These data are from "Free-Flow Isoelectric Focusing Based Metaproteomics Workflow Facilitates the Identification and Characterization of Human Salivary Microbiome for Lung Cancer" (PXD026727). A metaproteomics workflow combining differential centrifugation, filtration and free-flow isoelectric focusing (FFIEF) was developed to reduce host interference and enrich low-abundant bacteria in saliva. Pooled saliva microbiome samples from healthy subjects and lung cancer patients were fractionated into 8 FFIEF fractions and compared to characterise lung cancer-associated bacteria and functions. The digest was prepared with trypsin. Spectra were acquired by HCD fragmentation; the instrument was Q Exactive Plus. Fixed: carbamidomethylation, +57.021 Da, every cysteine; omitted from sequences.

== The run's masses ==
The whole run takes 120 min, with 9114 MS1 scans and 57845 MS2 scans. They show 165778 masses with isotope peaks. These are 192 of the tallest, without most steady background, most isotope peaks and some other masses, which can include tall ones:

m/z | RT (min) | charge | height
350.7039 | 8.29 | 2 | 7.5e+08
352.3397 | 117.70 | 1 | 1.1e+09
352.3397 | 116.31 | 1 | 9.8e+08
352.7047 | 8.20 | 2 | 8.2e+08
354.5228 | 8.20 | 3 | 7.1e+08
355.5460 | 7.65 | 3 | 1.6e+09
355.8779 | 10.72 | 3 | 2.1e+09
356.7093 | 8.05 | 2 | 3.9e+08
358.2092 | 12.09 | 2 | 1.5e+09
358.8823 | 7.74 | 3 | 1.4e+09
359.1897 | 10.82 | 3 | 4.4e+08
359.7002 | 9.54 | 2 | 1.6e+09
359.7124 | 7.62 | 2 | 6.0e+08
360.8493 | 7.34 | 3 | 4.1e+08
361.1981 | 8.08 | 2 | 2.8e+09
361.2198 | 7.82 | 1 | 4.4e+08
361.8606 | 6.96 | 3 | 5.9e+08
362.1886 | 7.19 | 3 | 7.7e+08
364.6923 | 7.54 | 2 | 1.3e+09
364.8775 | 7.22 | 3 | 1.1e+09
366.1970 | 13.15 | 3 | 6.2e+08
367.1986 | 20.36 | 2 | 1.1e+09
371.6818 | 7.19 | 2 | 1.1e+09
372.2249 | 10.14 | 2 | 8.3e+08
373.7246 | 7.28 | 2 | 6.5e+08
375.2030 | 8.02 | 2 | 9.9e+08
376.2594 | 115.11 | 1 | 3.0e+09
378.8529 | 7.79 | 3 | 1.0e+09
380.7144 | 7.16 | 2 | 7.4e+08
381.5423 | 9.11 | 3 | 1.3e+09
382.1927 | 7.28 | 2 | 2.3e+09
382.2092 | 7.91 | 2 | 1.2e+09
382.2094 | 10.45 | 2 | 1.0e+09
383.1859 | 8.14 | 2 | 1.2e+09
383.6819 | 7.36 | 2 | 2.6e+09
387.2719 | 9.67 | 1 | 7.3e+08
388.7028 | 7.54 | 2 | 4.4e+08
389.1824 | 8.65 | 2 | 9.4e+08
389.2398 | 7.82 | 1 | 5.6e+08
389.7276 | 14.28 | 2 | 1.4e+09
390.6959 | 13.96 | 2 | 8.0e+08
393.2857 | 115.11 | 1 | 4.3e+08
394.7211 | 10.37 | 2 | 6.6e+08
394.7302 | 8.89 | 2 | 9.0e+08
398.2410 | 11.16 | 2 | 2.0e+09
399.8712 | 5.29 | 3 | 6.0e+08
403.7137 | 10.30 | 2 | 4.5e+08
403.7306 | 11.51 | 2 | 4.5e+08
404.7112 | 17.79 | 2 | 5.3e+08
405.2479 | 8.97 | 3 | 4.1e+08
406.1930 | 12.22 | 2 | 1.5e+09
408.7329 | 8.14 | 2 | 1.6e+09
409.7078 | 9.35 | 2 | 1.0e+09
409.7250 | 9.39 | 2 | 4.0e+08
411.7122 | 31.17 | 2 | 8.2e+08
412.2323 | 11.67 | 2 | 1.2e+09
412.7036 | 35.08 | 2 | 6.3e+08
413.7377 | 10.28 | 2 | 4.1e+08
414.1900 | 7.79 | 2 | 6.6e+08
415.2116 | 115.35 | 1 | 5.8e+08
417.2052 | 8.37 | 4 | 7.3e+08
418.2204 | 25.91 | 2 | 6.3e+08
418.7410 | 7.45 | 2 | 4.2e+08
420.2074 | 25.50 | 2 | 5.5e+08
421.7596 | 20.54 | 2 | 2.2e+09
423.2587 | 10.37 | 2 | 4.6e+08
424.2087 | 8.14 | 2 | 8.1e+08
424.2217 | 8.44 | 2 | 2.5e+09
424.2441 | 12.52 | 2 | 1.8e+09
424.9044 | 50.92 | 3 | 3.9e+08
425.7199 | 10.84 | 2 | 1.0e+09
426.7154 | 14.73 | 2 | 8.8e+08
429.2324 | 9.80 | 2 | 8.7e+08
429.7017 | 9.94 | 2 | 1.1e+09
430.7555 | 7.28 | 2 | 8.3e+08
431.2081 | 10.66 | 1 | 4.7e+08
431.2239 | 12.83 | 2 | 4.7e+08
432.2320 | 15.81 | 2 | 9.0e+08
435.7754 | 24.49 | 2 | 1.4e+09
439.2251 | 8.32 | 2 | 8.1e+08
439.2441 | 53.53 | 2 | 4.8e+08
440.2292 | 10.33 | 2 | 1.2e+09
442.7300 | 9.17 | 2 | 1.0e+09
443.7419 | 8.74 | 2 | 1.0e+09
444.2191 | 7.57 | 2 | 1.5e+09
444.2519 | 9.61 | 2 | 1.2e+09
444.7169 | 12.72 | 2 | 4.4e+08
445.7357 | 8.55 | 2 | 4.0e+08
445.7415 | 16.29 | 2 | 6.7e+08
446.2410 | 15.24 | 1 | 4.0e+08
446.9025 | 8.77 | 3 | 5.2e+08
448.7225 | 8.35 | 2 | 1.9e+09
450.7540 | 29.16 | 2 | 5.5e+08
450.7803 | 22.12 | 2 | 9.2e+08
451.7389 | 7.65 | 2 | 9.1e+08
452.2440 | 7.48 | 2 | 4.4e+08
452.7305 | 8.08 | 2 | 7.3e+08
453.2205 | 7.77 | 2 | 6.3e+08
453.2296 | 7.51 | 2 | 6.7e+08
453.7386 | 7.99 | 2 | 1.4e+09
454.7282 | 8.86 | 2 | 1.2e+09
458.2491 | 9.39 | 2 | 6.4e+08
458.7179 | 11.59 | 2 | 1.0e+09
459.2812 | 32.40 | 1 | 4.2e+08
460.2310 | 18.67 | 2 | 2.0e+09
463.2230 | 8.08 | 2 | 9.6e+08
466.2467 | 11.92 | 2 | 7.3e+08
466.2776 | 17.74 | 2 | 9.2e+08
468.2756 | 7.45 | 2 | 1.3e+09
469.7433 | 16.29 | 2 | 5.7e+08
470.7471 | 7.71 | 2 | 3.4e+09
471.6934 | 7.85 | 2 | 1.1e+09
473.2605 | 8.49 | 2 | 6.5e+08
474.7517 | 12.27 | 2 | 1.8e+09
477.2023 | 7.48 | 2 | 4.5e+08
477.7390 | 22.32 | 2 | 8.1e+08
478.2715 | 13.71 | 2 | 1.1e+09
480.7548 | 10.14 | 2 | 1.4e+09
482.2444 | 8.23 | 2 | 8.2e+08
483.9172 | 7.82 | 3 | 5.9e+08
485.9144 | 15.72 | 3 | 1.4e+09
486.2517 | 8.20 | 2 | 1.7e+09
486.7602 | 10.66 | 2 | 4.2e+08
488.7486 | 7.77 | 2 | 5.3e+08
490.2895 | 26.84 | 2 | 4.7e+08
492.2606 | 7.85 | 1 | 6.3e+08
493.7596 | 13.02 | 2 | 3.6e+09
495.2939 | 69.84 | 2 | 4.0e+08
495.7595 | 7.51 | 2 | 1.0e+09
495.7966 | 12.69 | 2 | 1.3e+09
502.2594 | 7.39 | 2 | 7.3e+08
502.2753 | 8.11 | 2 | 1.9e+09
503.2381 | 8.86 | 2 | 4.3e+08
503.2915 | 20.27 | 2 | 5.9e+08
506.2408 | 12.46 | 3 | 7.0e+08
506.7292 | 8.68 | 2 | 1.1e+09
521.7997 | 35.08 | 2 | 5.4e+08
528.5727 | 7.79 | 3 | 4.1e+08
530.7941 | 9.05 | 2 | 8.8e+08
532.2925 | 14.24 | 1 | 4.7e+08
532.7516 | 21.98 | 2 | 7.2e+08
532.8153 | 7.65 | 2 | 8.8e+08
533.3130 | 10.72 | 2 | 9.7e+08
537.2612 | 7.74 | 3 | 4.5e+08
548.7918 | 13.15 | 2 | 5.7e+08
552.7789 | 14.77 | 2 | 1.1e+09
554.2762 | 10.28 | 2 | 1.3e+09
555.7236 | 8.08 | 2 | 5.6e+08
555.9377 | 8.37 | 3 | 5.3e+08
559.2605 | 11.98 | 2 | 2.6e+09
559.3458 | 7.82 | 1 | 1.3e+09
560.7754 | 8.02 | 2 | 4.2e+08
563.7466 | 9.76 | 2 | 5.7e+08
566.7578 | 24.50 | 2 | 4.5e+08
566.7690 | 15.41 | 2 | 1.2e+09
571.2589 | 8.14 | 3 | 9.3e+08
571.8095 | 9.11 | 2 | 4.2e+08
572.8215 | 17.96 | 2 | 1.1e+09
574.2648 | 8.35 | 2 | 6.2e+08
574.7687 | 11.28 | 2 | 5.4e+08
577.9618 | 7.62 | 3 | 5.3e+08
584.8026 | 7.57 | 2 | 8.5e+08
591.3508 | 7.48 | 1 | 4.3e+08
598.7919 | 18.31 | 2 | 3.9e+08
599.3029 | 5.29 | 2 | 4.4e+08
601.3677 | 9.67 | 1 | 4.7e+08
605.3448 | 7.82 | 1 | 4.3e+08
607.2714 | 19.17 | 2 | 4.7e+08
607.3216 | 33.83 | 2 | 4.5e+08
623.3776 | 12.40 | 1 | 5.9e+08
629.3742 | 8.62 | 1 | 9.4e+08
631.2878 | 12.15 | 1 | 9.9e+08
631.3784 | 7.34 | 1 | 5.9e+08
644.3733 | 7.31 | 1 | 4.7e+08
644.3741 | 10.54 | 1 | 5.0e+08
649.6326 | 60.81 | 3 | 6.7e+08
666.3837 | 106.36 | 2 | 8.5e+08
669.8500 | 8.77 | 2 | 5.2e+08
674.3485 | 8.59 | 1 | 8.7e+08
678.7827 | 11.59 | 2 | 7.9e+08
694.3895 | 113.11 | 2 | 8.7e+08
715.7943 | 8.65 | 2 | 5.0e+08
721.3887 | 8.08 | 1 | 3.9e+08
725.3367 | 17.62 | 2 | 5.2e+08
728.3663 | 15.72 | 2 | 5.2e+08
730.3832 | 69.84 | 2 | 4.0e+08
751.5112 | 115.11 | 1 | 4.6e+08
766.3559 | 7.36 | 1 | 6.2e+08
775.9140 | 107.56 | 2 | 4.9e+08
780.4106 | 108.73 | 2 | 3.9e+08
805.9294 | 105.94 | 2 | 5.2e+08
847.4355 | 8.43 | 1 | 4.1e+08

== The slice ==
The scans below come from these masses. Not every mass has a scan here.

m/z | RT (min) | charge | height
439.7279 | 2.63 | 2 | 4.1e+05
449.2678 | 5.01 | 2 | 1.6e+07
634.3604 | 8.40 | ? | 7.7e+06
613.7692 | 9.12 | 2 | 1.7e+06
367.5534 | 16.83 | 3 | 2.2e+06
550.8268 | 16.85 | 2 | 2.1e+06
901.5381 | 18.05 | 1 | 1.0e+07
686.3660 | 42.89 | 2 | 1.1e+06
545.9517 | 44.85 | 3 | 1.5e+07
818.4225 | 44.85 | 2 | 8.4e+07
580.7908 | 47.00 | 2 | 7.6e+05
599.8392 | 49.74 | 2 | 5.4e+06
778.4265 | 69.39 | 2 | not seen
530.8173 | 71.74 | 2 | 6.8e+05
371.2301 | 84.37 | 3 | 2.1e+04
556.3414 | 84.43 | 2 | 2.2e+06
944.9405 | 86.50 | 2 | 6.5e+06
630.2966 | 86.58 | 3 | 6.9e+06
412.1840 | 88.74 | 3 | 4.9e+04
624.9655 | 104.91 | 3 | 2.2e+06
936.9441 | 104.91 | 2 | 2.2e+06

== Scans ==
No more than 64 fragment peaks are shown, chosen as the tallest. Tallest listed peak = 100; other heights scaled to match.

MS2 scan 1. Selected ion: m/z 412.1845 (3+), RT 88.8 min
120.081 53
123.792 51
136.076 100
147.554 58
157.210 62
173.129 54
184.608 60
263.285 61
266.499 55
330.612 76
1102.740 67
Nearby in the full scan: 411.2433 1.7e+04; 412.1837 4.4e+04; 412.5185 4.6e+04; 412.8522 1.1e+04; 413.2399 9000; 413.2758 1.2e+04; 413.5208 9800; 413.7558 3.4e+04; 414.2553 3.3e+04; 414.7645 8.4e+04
Assignments:
120.081: imm F
What it could be:
* DGDEENVGPFR (0.25)
* something unlisted (0.75)

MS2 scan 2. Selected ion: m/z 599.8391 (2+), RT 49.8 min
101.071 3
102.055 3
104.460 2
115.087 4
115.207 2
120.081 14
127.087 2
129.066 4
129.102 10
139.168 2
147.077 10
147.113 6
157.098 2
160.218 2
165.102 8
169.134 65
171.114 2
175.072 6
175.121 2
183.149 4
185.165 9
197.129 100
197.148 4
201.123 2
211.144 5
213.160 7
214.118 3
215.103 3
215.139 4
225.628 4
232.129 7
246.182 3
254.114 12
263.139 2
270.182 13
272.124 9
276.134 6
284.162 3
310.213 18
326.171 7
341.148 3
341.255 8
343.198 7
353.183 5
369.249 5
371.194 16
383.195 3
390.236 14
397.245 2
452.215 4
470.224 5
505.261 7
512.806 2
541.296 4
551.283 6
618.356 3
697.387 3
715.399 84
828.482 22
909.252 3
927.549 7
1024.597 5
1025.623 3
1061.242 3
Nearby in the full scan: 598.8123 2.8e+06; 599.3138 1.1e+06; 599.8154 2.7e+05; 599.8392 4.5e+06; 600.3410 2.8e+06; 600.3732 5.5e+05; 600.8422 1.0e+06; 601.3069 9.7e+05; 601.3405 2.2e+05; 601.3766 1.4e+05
Assignments:
715.399: y7
828.482: y8
310.213: int. PVI
371.194: b4
390.236: y4
254.114: b3-H2O
147.077: a2
129.102: y1-H2O
272.124: b3
927.549: y9
343.198: a4
326.171: int. PLD
505.261: y5
175.072: b2
147.113: y1
470.224: int. PLDGS
353.183: b4-H2O
1024.597: y10
697.387: y7-H2O
383.195: int. PLDG
284.162: int. SPV
246.182: y2
512.806: y10++
397.245: int. SPVI
What it could be:
* SSPVIPLDGSVK (0.99)

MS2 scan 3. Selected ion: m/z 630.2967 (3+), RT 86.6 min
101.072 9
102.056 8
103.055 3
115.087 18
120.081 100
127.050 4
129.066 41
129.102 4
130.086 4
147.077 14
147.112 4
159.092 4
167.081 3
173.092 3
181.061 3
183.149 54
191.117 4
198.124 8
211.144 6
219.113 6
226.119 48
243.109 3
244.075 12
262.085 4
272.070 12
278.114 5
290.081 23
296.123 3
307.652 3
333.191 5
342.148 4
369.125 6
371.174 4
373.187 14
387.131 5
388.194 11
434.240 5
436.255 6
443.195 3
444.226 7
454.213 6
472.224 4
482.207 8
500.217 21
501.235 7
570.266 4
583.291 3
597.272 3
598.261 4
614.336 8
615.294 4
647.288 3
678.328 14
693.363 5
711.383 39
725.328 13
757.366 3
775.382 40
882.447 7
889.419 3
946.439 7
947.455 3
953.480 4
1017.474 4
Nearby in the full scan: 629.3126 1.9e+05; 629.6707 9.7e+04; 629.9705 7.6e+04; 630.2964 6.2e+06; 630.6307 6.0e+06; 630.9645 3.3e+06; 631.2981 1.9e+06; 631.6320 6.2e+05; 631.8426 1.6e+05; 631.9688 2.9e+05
Assignments:
120.081: imm F
183.149: int. PI-CO
226.119: int. PQ
129.066: int. AG
775.382: y6
711.383: y6-CH4SO
290.081: b2
500.217: b4
373.187: int. PQF
678.328: y5
725.328: b6
272.070: b2-H2O
388.194: y6++
101.072: imm Q
614.336: y5-CH4SO
198.124: int. PQ-CO
482.207: b4-H2O
102.056: a1
946.439: y8
444.226: int. PQFA
882.447: y8-CH4SO
219.113: int. FA
436.255: int. PIPQ
369.125: b3-H2O
211.144: int. PI
387.131: b3
434.240: y3
333.191: y2
615.294: int. PQFAGN
130.086: y1-NH3
472.224: a4
129.102: y1-H2O
147.112: y1
191.117: int. FA-CO
262.085: a2
342.148: int. PPM(ox)
953.480: y9-CH4SO
371.174: int. CPI
1017.474: y9
159.092: imm W
243.109: int. AGN
757.366: y6-H2O
889.419: y7
947.455: y8 M+1
443.195: int. PPM(ox)T
597.272: b5
What it could be:
* ECPIPQFAGNPPM(ox)TWK (0.99)

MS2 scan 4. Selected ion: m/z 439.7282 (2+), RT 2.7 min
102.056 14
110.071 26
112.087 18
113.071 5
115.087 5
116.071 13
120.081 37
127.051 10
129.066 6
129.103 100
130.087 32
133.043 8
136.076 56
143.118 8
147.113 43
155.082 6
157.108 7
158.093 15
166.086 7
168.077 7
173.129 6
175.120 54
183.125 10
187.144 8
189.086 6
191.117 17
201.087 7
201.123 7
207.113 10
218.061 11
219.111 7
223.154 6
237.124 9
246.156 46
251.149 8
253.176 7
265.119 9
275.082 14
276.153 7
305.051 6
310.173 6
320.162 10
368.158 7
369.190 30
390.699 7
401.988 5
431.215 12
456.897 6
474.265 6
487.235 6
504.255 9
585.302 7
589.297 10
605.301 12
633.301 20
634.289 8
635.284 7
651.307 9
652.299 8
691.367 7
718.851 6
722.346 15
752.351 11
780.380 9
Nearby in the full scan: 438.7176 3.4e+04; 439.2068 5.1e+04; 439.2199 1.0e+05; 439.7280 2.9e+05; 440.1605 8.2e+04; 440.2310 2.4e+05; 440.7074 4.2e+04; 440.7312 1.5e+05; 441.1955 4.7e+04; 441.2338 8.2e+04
Assignments:
175.120: y1
246.156: y2
120.081: imm F
633.301: b5
112.087: imm R-NH3
158.093: y1-NH3
722.346: y6
102.056: imm E
605.301: a5
431.215: p-NH3++
651.307: y5
504.255: b4
634.289: y5-NH3
635.284: y5-NH3 M+1
157.108: y1-H2O
487.235: b4-NH3
What it could be:
* RAFEEAR (0.75)
* RFAEEAR (0.15)
* RSYPEAR (0.05)

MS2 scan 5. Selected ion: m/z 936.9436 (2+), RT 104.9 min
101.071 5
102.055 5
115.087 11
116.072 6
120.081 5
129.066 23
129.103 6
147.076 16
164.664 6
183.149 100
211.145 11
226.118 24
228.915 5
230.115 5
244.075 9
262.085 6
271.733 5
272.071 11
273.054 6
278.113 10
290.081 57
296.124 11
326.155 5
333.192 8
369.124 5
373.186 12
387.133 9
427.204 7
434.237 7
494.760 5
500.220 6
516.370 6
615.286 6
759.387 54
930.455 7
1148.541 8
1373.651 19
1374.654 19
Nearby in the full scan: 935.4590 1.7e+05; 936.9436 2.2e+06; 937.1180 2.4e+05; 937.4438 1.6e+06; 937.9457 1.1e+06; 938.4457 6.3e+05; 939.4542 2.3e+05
Relative to scan 3, the neutral mass is about 16.00 Da lighter. The peaks in common include that scan's b2, b3, b4, y2 and y3. Shifted by that mass: that scan's y6 to 759.387, y8 to 930.455.
Assignments:
290.081: b2
759.387: y6
1374.654: y12 M+1
1373.651: y12
373.186: int. PQF
272.071: b2-H2O
387.133: b3
1148.541: y10
333.192: y2
434.237: y3
930.455: y8
427.204: int. PPMT
615.286: int. PQFAGN
129.103: y1-H2O
500.220: b4
262.085: a2
120.081: imm F
101.071: imm Q
326.155: int. PPM
369.124: b3-H2O
102.055: a1
What it could be:
* ECPIPQFAGNPPMTWK (0.99)

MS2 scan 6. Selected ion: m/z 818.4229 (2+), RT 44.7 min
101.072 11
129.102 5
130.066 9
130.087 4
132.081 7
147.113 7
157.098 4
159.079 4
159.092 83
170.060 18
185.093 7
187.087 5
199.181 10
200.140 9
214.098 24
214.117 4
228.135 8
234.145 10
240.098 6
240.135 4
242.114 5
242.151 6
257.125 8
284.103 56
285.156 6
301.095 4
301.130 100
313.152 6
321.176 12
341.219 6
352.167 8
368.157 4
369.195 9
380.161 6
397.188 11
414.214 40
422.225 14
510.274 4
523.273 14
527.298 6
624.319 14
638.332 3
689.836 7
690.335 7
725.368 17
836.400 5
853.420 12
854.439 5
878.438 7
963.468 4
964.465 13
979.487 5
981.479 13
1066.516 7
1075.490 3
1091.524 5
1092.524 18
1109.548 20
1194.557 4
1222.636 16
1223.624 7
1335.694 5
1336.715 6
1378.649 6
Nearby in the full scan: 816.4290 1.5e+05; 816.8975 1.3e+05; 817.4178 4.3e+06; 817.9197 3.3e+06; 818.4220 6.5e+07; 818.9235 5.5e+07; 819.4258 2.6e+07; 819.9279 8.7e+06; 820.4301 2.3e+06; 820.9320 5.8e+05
Assignments:
301.130: b2
159.092: imm W
284.103: b2-NH3
414.214: b3
1109.548: y10
1092.524: y10-NH3
725.368: y7
1222.636: y11
624.319: y6
523.273: y5
422.225: y4
981.479: y9
964.465: y9-NH3
321.176: y3
853.420: y8
397.188: b3-NH3
101.072: imm Q
234.145: y2
200.140: int. NL-CO
228.135: int. NL
257.125: int. QQ
147.113: y1
1223.624: y11 M+1
341.219: int. NLL
242.151: int. LQ
527.298: b4
1091.524: y10-H2O
836.400: y8-NH3
129.102: y1-H2O
130.087: y1-NH3
510.274: b4-NH3
963.468: y9-H2O
638.332: b5-NH3
What it could be:
* WNLLQQQTTTTSSK (0.99)

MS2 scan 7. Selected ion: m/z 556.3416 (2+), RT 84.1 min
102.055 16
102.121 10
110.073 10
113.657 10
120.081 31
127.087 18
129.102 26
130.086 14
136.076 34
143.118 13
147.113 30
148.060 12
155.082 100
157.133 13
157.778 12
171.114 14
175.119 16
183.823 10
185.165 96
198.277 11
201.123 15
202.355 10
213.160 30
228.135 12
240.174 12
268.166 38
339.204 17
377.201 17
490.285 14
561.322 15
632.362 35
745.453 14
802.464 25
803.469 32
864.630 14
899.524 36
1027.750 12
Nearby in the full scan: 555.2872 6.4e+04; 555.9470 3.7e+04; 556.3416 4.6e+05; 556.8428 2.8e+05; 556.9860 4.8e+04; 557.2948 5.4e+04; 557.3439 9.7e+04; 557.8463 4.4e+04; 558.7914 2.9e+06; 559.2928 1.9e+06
Assignments:
185.165: a2
268.166: int. LPG
899.524: y9
632.362: y6
147.113: y1
213.160: b2
129.102: y1-H2O
802.464: y8
339.204: int. PGLA
377.201: y3
102.055: imm E
561.322: y5
745.453: y7
490.285: y4
130.086: y1-NH3
What it could be:
* VLPGLAALTEK (0.99)

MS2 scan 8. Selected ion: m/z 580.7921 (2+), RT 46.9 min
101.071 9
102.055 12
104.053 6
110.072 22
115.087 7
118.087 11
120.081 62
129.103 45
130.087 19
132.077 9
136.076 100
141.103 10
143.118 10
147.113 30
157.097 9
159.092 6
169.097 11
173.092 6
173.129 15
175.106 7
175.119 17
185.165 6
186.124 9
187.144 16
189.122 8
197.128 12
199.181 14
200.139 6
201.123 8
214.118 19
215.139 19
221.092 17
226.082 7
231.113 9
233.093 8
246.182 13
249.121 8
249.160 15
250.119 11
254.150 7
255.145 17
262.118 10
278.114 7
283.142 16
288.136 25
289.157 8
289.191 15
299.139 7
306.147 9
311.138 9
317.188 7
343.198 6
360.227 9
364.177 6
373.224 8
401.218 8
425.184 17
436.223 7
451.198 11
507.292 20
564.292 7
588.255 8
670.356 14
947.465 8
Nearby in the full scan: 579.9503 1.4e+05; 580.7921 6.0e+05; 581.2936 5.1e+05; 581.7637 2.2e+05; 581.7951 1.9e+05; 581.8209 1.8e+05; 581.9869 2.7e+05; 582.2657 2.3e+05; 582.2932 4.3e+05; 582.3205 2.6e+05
Assignments:
136.076: imm Y
120.081: imm F
129.103: y1-H2O
147.113: y1
507.292: y4
214.118: b3
130.087: y1-NH3
425.184: int. YFN
670.356: y5
246.182: y2
186.124: a3
360.227: y3
311.138: b4-NH3
947.465: y7
343.198: y3-NH3
What it could be:
* GGVNYYFNVK (0.99)

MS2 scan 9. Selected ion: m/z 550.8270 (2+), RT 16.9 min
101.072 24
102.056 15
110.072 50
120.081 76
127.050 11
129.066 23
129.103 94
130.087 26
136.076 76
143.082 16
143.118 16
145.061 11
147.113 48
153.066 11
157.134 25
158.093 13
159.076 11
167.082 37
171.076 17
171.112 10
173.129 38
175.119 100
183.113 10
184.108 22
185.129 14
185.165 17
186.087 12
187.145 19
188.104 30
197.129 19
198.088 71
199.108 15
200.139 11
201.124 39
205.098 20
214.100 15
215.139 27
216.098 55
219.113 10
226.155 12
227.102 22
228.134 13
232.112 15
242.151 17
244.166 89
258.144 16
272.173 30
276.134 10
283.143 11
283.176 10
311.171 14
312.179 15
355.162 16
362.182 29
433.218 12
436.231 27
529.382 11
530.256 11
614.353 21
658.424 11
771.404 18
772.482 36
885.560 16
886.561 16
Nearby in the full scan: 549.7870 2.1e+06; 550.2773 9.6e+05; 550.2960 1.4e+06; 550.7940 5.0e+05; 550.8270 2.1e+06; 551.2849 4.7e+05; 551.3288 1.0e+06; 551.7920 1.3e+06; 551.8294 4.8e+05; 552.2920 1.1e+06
Assignments:
175.119: y1
198.088: b2-H2O
216.098: b2
772.482: y6
188.104: a2
886.561: y7 M+1
885.560: y7
102.056: imm E
311.171: b3-H2O
158.093: y1-NH3
658.424: y5
529.382: y4
What it could be:
* NTINEIIKR (0.95)

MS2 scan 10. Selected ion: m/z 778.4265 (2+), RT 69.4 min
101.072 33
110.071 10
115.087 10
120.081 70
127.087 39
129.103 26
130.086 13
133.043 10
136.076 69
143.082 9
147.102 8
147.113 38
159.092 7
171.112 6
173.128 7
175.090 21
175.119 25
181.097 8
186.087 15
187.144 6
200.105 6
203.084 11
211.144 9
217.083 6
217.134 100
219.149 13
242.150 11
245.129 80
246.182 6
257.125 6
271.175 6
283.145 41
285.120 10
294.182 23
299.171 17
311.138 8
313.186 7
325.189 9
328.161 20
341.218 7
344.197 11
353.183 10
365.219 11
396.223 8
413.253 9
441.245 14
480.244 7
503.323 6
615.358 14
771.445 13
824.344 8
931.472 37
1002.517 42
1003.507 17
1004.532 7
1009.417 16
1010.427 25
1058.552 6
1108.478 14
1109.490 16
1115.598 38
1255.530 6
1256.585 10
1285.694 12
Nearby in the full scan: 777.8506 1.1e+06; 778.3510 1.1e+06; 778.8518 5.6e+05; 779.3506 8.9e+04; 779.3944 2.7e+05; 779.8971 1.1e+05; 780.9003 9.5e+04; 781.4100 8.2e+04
Assignments:
1002.517: y10
1115.598: y11
931.472: y9
101.072: imm Q
175.119: y1
328.161: b4
1003.507: y10 M+1
299.171: int. QGL
615.358: y6
441.245: b5
771.445: y8
1285.694: y13
242.150: int. GAL
115.087: a2
133.043: imm C(cam)
413.253: a5
143.082: b2
311.138: b4-NH3
271.175: y2-NH3
257.125: int. AQG
What it could be:
* AAQGLLACGVAQGALR (0.99)

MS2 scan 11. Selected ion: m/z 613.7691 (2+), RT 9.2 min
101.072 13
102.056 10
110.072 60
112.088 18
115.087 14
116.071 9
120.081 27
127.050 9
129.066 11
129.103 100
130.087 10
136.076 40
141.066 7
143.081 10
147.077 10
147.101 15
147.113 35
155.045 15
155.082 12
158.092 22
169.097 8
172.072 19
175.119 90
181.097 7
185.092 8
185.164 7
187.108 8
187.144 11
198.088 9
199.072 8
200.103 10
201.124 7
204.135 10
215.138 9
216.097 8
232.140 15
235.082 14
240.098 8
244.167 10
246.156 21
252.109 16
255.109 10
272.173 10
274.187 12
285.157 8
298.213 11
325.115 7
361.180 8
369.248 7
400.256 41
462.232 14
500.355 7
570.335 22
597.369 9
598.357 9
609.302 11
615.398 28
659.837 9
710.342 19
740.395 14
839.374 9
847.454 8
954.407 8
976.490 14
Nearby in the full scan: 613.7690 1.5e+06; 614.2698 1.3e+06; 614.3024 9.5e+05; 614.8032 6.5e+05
Assignments:
175.119: y1
120.081: imm F
158.092: y1-NH3
172.072: b2
710.342: y6
112.088: imm R-NH3
232.140: y2
155.045: b2-NH3
462.232: y4
609.302: y5
255.109: b3-H2O
102.056: imm E
839.374: y7
361.180: y3
954.407: y8
What it could be:
* GNTDETFTEGR (0.99)

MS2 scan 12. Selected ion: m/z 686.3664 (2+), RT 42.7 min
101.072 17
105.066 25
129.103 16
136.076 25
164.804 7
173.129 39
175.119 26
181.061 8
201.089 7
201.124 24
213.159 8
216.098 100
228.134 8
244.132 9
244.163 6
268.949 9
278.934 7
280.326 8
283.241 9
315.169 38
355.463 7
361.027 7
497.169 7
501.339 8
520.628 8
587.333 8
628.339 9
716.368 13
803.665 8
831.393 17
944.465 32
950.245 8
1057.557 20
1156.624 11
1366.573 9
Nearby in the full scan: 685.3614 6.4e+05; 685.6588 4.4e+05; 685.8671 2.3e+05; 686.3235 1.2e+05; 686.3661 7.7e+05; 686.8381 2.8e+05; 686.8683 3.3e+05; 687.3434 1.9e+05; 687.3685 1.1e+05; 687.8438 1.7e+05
Assignments:
216.098: b2
315.169: b3
944.465: y9
175.119: y1
1057.557: y10
831.393: y8
101.072: imm Q
716.368: y7
1156.624: y11
587.333: y6
213.159: int. VL
228.134: int. QV
What it could be:
* SQVLLDEVQAGGR (0.99)

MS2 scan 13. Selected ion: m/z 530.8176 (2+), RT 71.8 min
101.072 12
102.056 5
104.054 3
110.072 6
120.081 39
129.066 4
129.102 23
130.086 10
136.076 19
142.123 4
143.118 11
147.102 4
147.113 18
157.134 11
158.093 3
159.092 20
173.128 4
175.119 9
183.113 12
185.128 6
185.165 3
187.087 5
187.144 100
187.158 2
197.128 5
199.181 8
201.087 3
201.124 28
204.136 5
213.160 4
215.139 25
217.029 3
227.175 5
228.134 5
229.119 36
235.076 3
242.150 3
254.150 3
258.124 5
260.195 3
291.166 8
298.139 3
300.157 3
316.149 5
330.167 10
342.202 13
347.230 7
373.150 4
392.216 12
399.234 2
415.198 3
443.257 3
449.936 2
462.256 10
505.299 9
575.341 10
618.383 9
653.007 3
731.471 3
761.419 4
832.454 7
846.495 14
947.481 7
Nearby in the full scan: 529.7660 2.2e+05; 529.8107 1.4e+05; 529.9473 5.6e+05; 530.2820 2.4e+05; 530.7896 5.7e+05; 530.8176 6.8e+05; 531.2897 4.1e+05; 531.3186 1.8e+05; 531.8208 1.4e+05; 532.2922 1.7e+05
Assignments:
187.144: a2
215.139: b2
129.102: y1-H2O
147.113: y1
846.495: y8
342.202: int. LDL
392.216: y4
330.167: b3
130.086: y1-NH3
505.299: y5
618.383: y6
291.166: y3
204.136: y2
197.128: b2-H2O
731.471: y7
What it could be:
* TLDLLLTSGK (0.99)

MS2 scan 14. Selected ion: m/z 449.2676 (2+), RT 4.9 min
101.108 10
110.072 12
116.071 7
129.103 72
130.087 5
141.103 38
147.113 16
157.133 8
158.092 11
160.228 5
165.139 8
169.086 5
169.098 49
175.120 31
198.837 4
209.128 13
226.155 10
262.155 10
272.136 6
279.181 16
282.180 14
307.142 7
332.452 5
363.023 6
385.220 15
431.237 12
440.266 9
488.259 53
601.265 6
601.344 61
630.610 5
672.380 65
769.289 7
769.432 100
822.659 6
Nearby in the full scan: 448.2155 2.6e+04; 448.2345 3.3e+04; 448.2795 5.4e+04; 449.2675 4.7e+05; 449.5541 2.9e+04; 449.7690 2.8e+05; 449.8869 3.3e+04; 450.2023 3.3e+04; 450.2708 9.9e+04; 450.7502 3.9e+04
Assignments:
769.432: y8
672.380: y7
601.344: y6
488.259: y5
169.098: int. PA
141.103: int. PA-CO
175.120: y1
279.181: b3-H2O
385.220: y8++
282.180: int. PAL
209.128: b2-NH3
431.237: y4
158.092: y1-NH3
101.108: a1
226.155: b2
440.266: p-H2O++
272.136: y2-NH3
What it could be:
* KPALGAANR (0.99)

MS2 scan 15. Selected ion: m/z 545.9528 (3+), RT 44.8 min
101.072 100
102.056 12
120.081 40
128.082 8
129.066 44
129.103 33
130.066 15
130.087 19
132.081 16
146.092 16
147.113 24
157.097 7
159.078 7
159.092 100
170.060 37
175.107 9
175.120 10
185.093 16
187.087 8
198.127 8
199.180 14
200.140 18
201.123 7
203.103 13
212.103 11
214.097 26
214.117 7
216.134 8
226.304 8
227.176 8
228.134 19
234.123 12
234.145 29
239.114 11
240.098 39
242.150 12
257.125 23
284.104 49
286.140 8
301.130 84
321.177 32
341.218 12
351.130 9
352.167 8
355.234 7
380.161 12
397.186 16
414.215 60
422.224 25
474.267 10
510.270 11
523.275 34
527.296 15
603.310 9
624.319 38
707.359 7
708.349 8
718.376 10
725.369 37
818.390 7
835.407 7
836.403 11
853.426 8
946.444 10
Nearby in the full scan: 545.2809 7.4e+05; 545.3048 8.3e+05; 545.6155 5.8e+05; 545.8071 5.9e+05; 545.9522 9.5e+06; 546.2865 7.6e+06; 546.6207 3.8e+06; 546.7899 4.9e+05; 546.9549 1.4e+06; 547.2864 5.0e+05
The same neutral mass as scan 6, at another charge and at about the same time. The peaks in common include that scan's y1, y2, y3, y4, y5, y6, y7 and y8.
Assignments:
101.072: imm Q
159.092: imm W
301.130: b2
414.215: b3
284.104: b2-NH3
624.319: y6
725.369: y7
523.275: y5
129.103: y1-H2O
321.177: y3
234.145: y2
422.224: y4
147.113: y1
257.125: int. QQ
228.134: int. NL
130.087: y1-NH3
200.140: int. NL-CO
397.186: b3-NH3
527.296: b4
199.180: int. LL-CO
203.103: y4-NH3++
341.218: int. NLL
242.150: int. LQ
510.270: b4-NH3
836.403: y8-NH3
603.310: y11-NH3++
853.426: y8
216.134: y2-H2O
227.176: int. LL
708.349: y7-NH3
707.359: y7-H2O
835.407: y8-H2O
355.234: int. LLQ
What it could be:
* WNLLQQQTTTTSSK (0.99)

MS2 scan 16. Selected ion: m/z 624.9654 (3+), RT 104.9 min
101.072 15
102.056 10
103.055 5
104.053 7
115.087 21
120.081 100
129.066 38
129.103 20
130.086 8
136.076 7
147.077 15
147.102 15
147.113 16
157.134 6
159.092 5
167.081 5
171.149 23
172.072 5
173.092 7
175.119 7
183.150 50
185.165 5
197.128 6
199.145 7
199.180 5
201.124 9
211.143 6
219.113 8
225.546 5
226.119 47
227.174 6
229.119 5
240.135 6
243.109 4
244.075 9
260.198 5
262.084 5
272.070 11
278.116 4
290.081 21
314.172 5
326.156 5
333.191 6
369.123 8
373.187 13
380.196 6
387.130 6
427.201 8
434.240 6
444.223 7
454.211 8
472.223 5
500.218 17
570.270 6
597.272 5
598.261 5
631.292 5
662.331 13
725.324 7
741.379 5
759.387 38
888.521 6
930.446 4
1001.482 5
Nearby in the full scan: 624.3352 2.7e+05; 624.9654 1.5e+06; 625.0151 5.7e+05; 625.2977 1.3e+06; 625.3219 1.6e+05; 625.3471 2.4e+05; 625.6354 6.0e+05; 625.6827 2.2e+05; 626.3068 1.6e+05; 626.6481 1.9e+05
Same neutral mass as scan 5, at another charge and at about the same time. Shared peaks include that scan's b2, b3, b4, y2, y3, y6 and y8.
Assignments:
120.081: imm F
183.150: int. PI-CO
226.119: int. PQ
759.387: y6
129.066: int. AG
290.081: b2
129.103: y1-H2O
500.218: b4
147.113: y1
101.072: imm Q
662.331: y5
373.187: int. PQF
272.070: b2-H2O
102.056: a1
427.201: int. PPMT
130.086: y1-NH3
369.123: b3-H2O
219.113: int. FA
725.324: b6
444.223: int. PQFA
104.053: imm M
211.143: int. PI
380.196: y6++
387.130: b3
333.191: y2
434.240: y3
741.379: y6-H2O
172.072: int. GN
159.092: imm W
262.084: a2
472.223: a4
597.272: b5
326.156: int. PPM
1001.482: y9
243.109: int. AGN
930.446: y8
What it could be:
* ECPIPQFAGNPPMTWK (0.99)

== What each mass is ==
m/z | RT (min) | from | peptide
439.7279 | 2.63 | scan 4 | RAFEEAR (uncertain)
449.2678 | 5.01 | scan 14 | KPALGAANR
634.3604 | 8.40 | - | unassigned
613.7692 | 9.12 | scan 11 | GNTDETFTEGR
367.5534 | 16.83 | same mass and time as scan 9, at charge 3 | NTINEIIKR
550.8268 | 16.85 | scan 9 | NTINEIIKR
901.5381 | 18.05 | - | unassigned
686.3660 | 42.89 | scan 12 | SQVLLDEVQAGGR
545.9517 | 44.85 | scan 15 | WNLLQQQTTTTSSK
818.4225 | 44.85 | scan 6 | WNLLQQQTTTTSSK
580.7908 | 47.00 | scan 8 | GGVNYYFNVK
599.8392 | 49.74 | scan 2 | SSPVIPLDGSVK
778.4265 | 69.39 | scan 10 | AAQGLLACGVAQGALR
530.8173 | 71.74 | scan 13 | TLDLLLTSGK
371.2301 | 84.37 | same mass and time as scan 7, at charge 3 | VLPGLAALTEK
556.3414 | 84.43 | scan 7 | VLPGLAALTEK
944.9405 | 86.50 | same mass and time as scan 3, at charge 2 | ECPIPQFAGNPPM(ox)TWK
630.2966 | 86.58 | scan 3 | ECPIPQFAGNPPM(ox)TWK
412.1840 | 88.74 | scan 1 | DGDEENVGPFR (only a guess)
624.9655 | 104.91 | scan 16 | ECPIPQFAGNPPMTWK
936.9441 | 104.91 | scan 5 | ECPIPQFAGNPPMTWK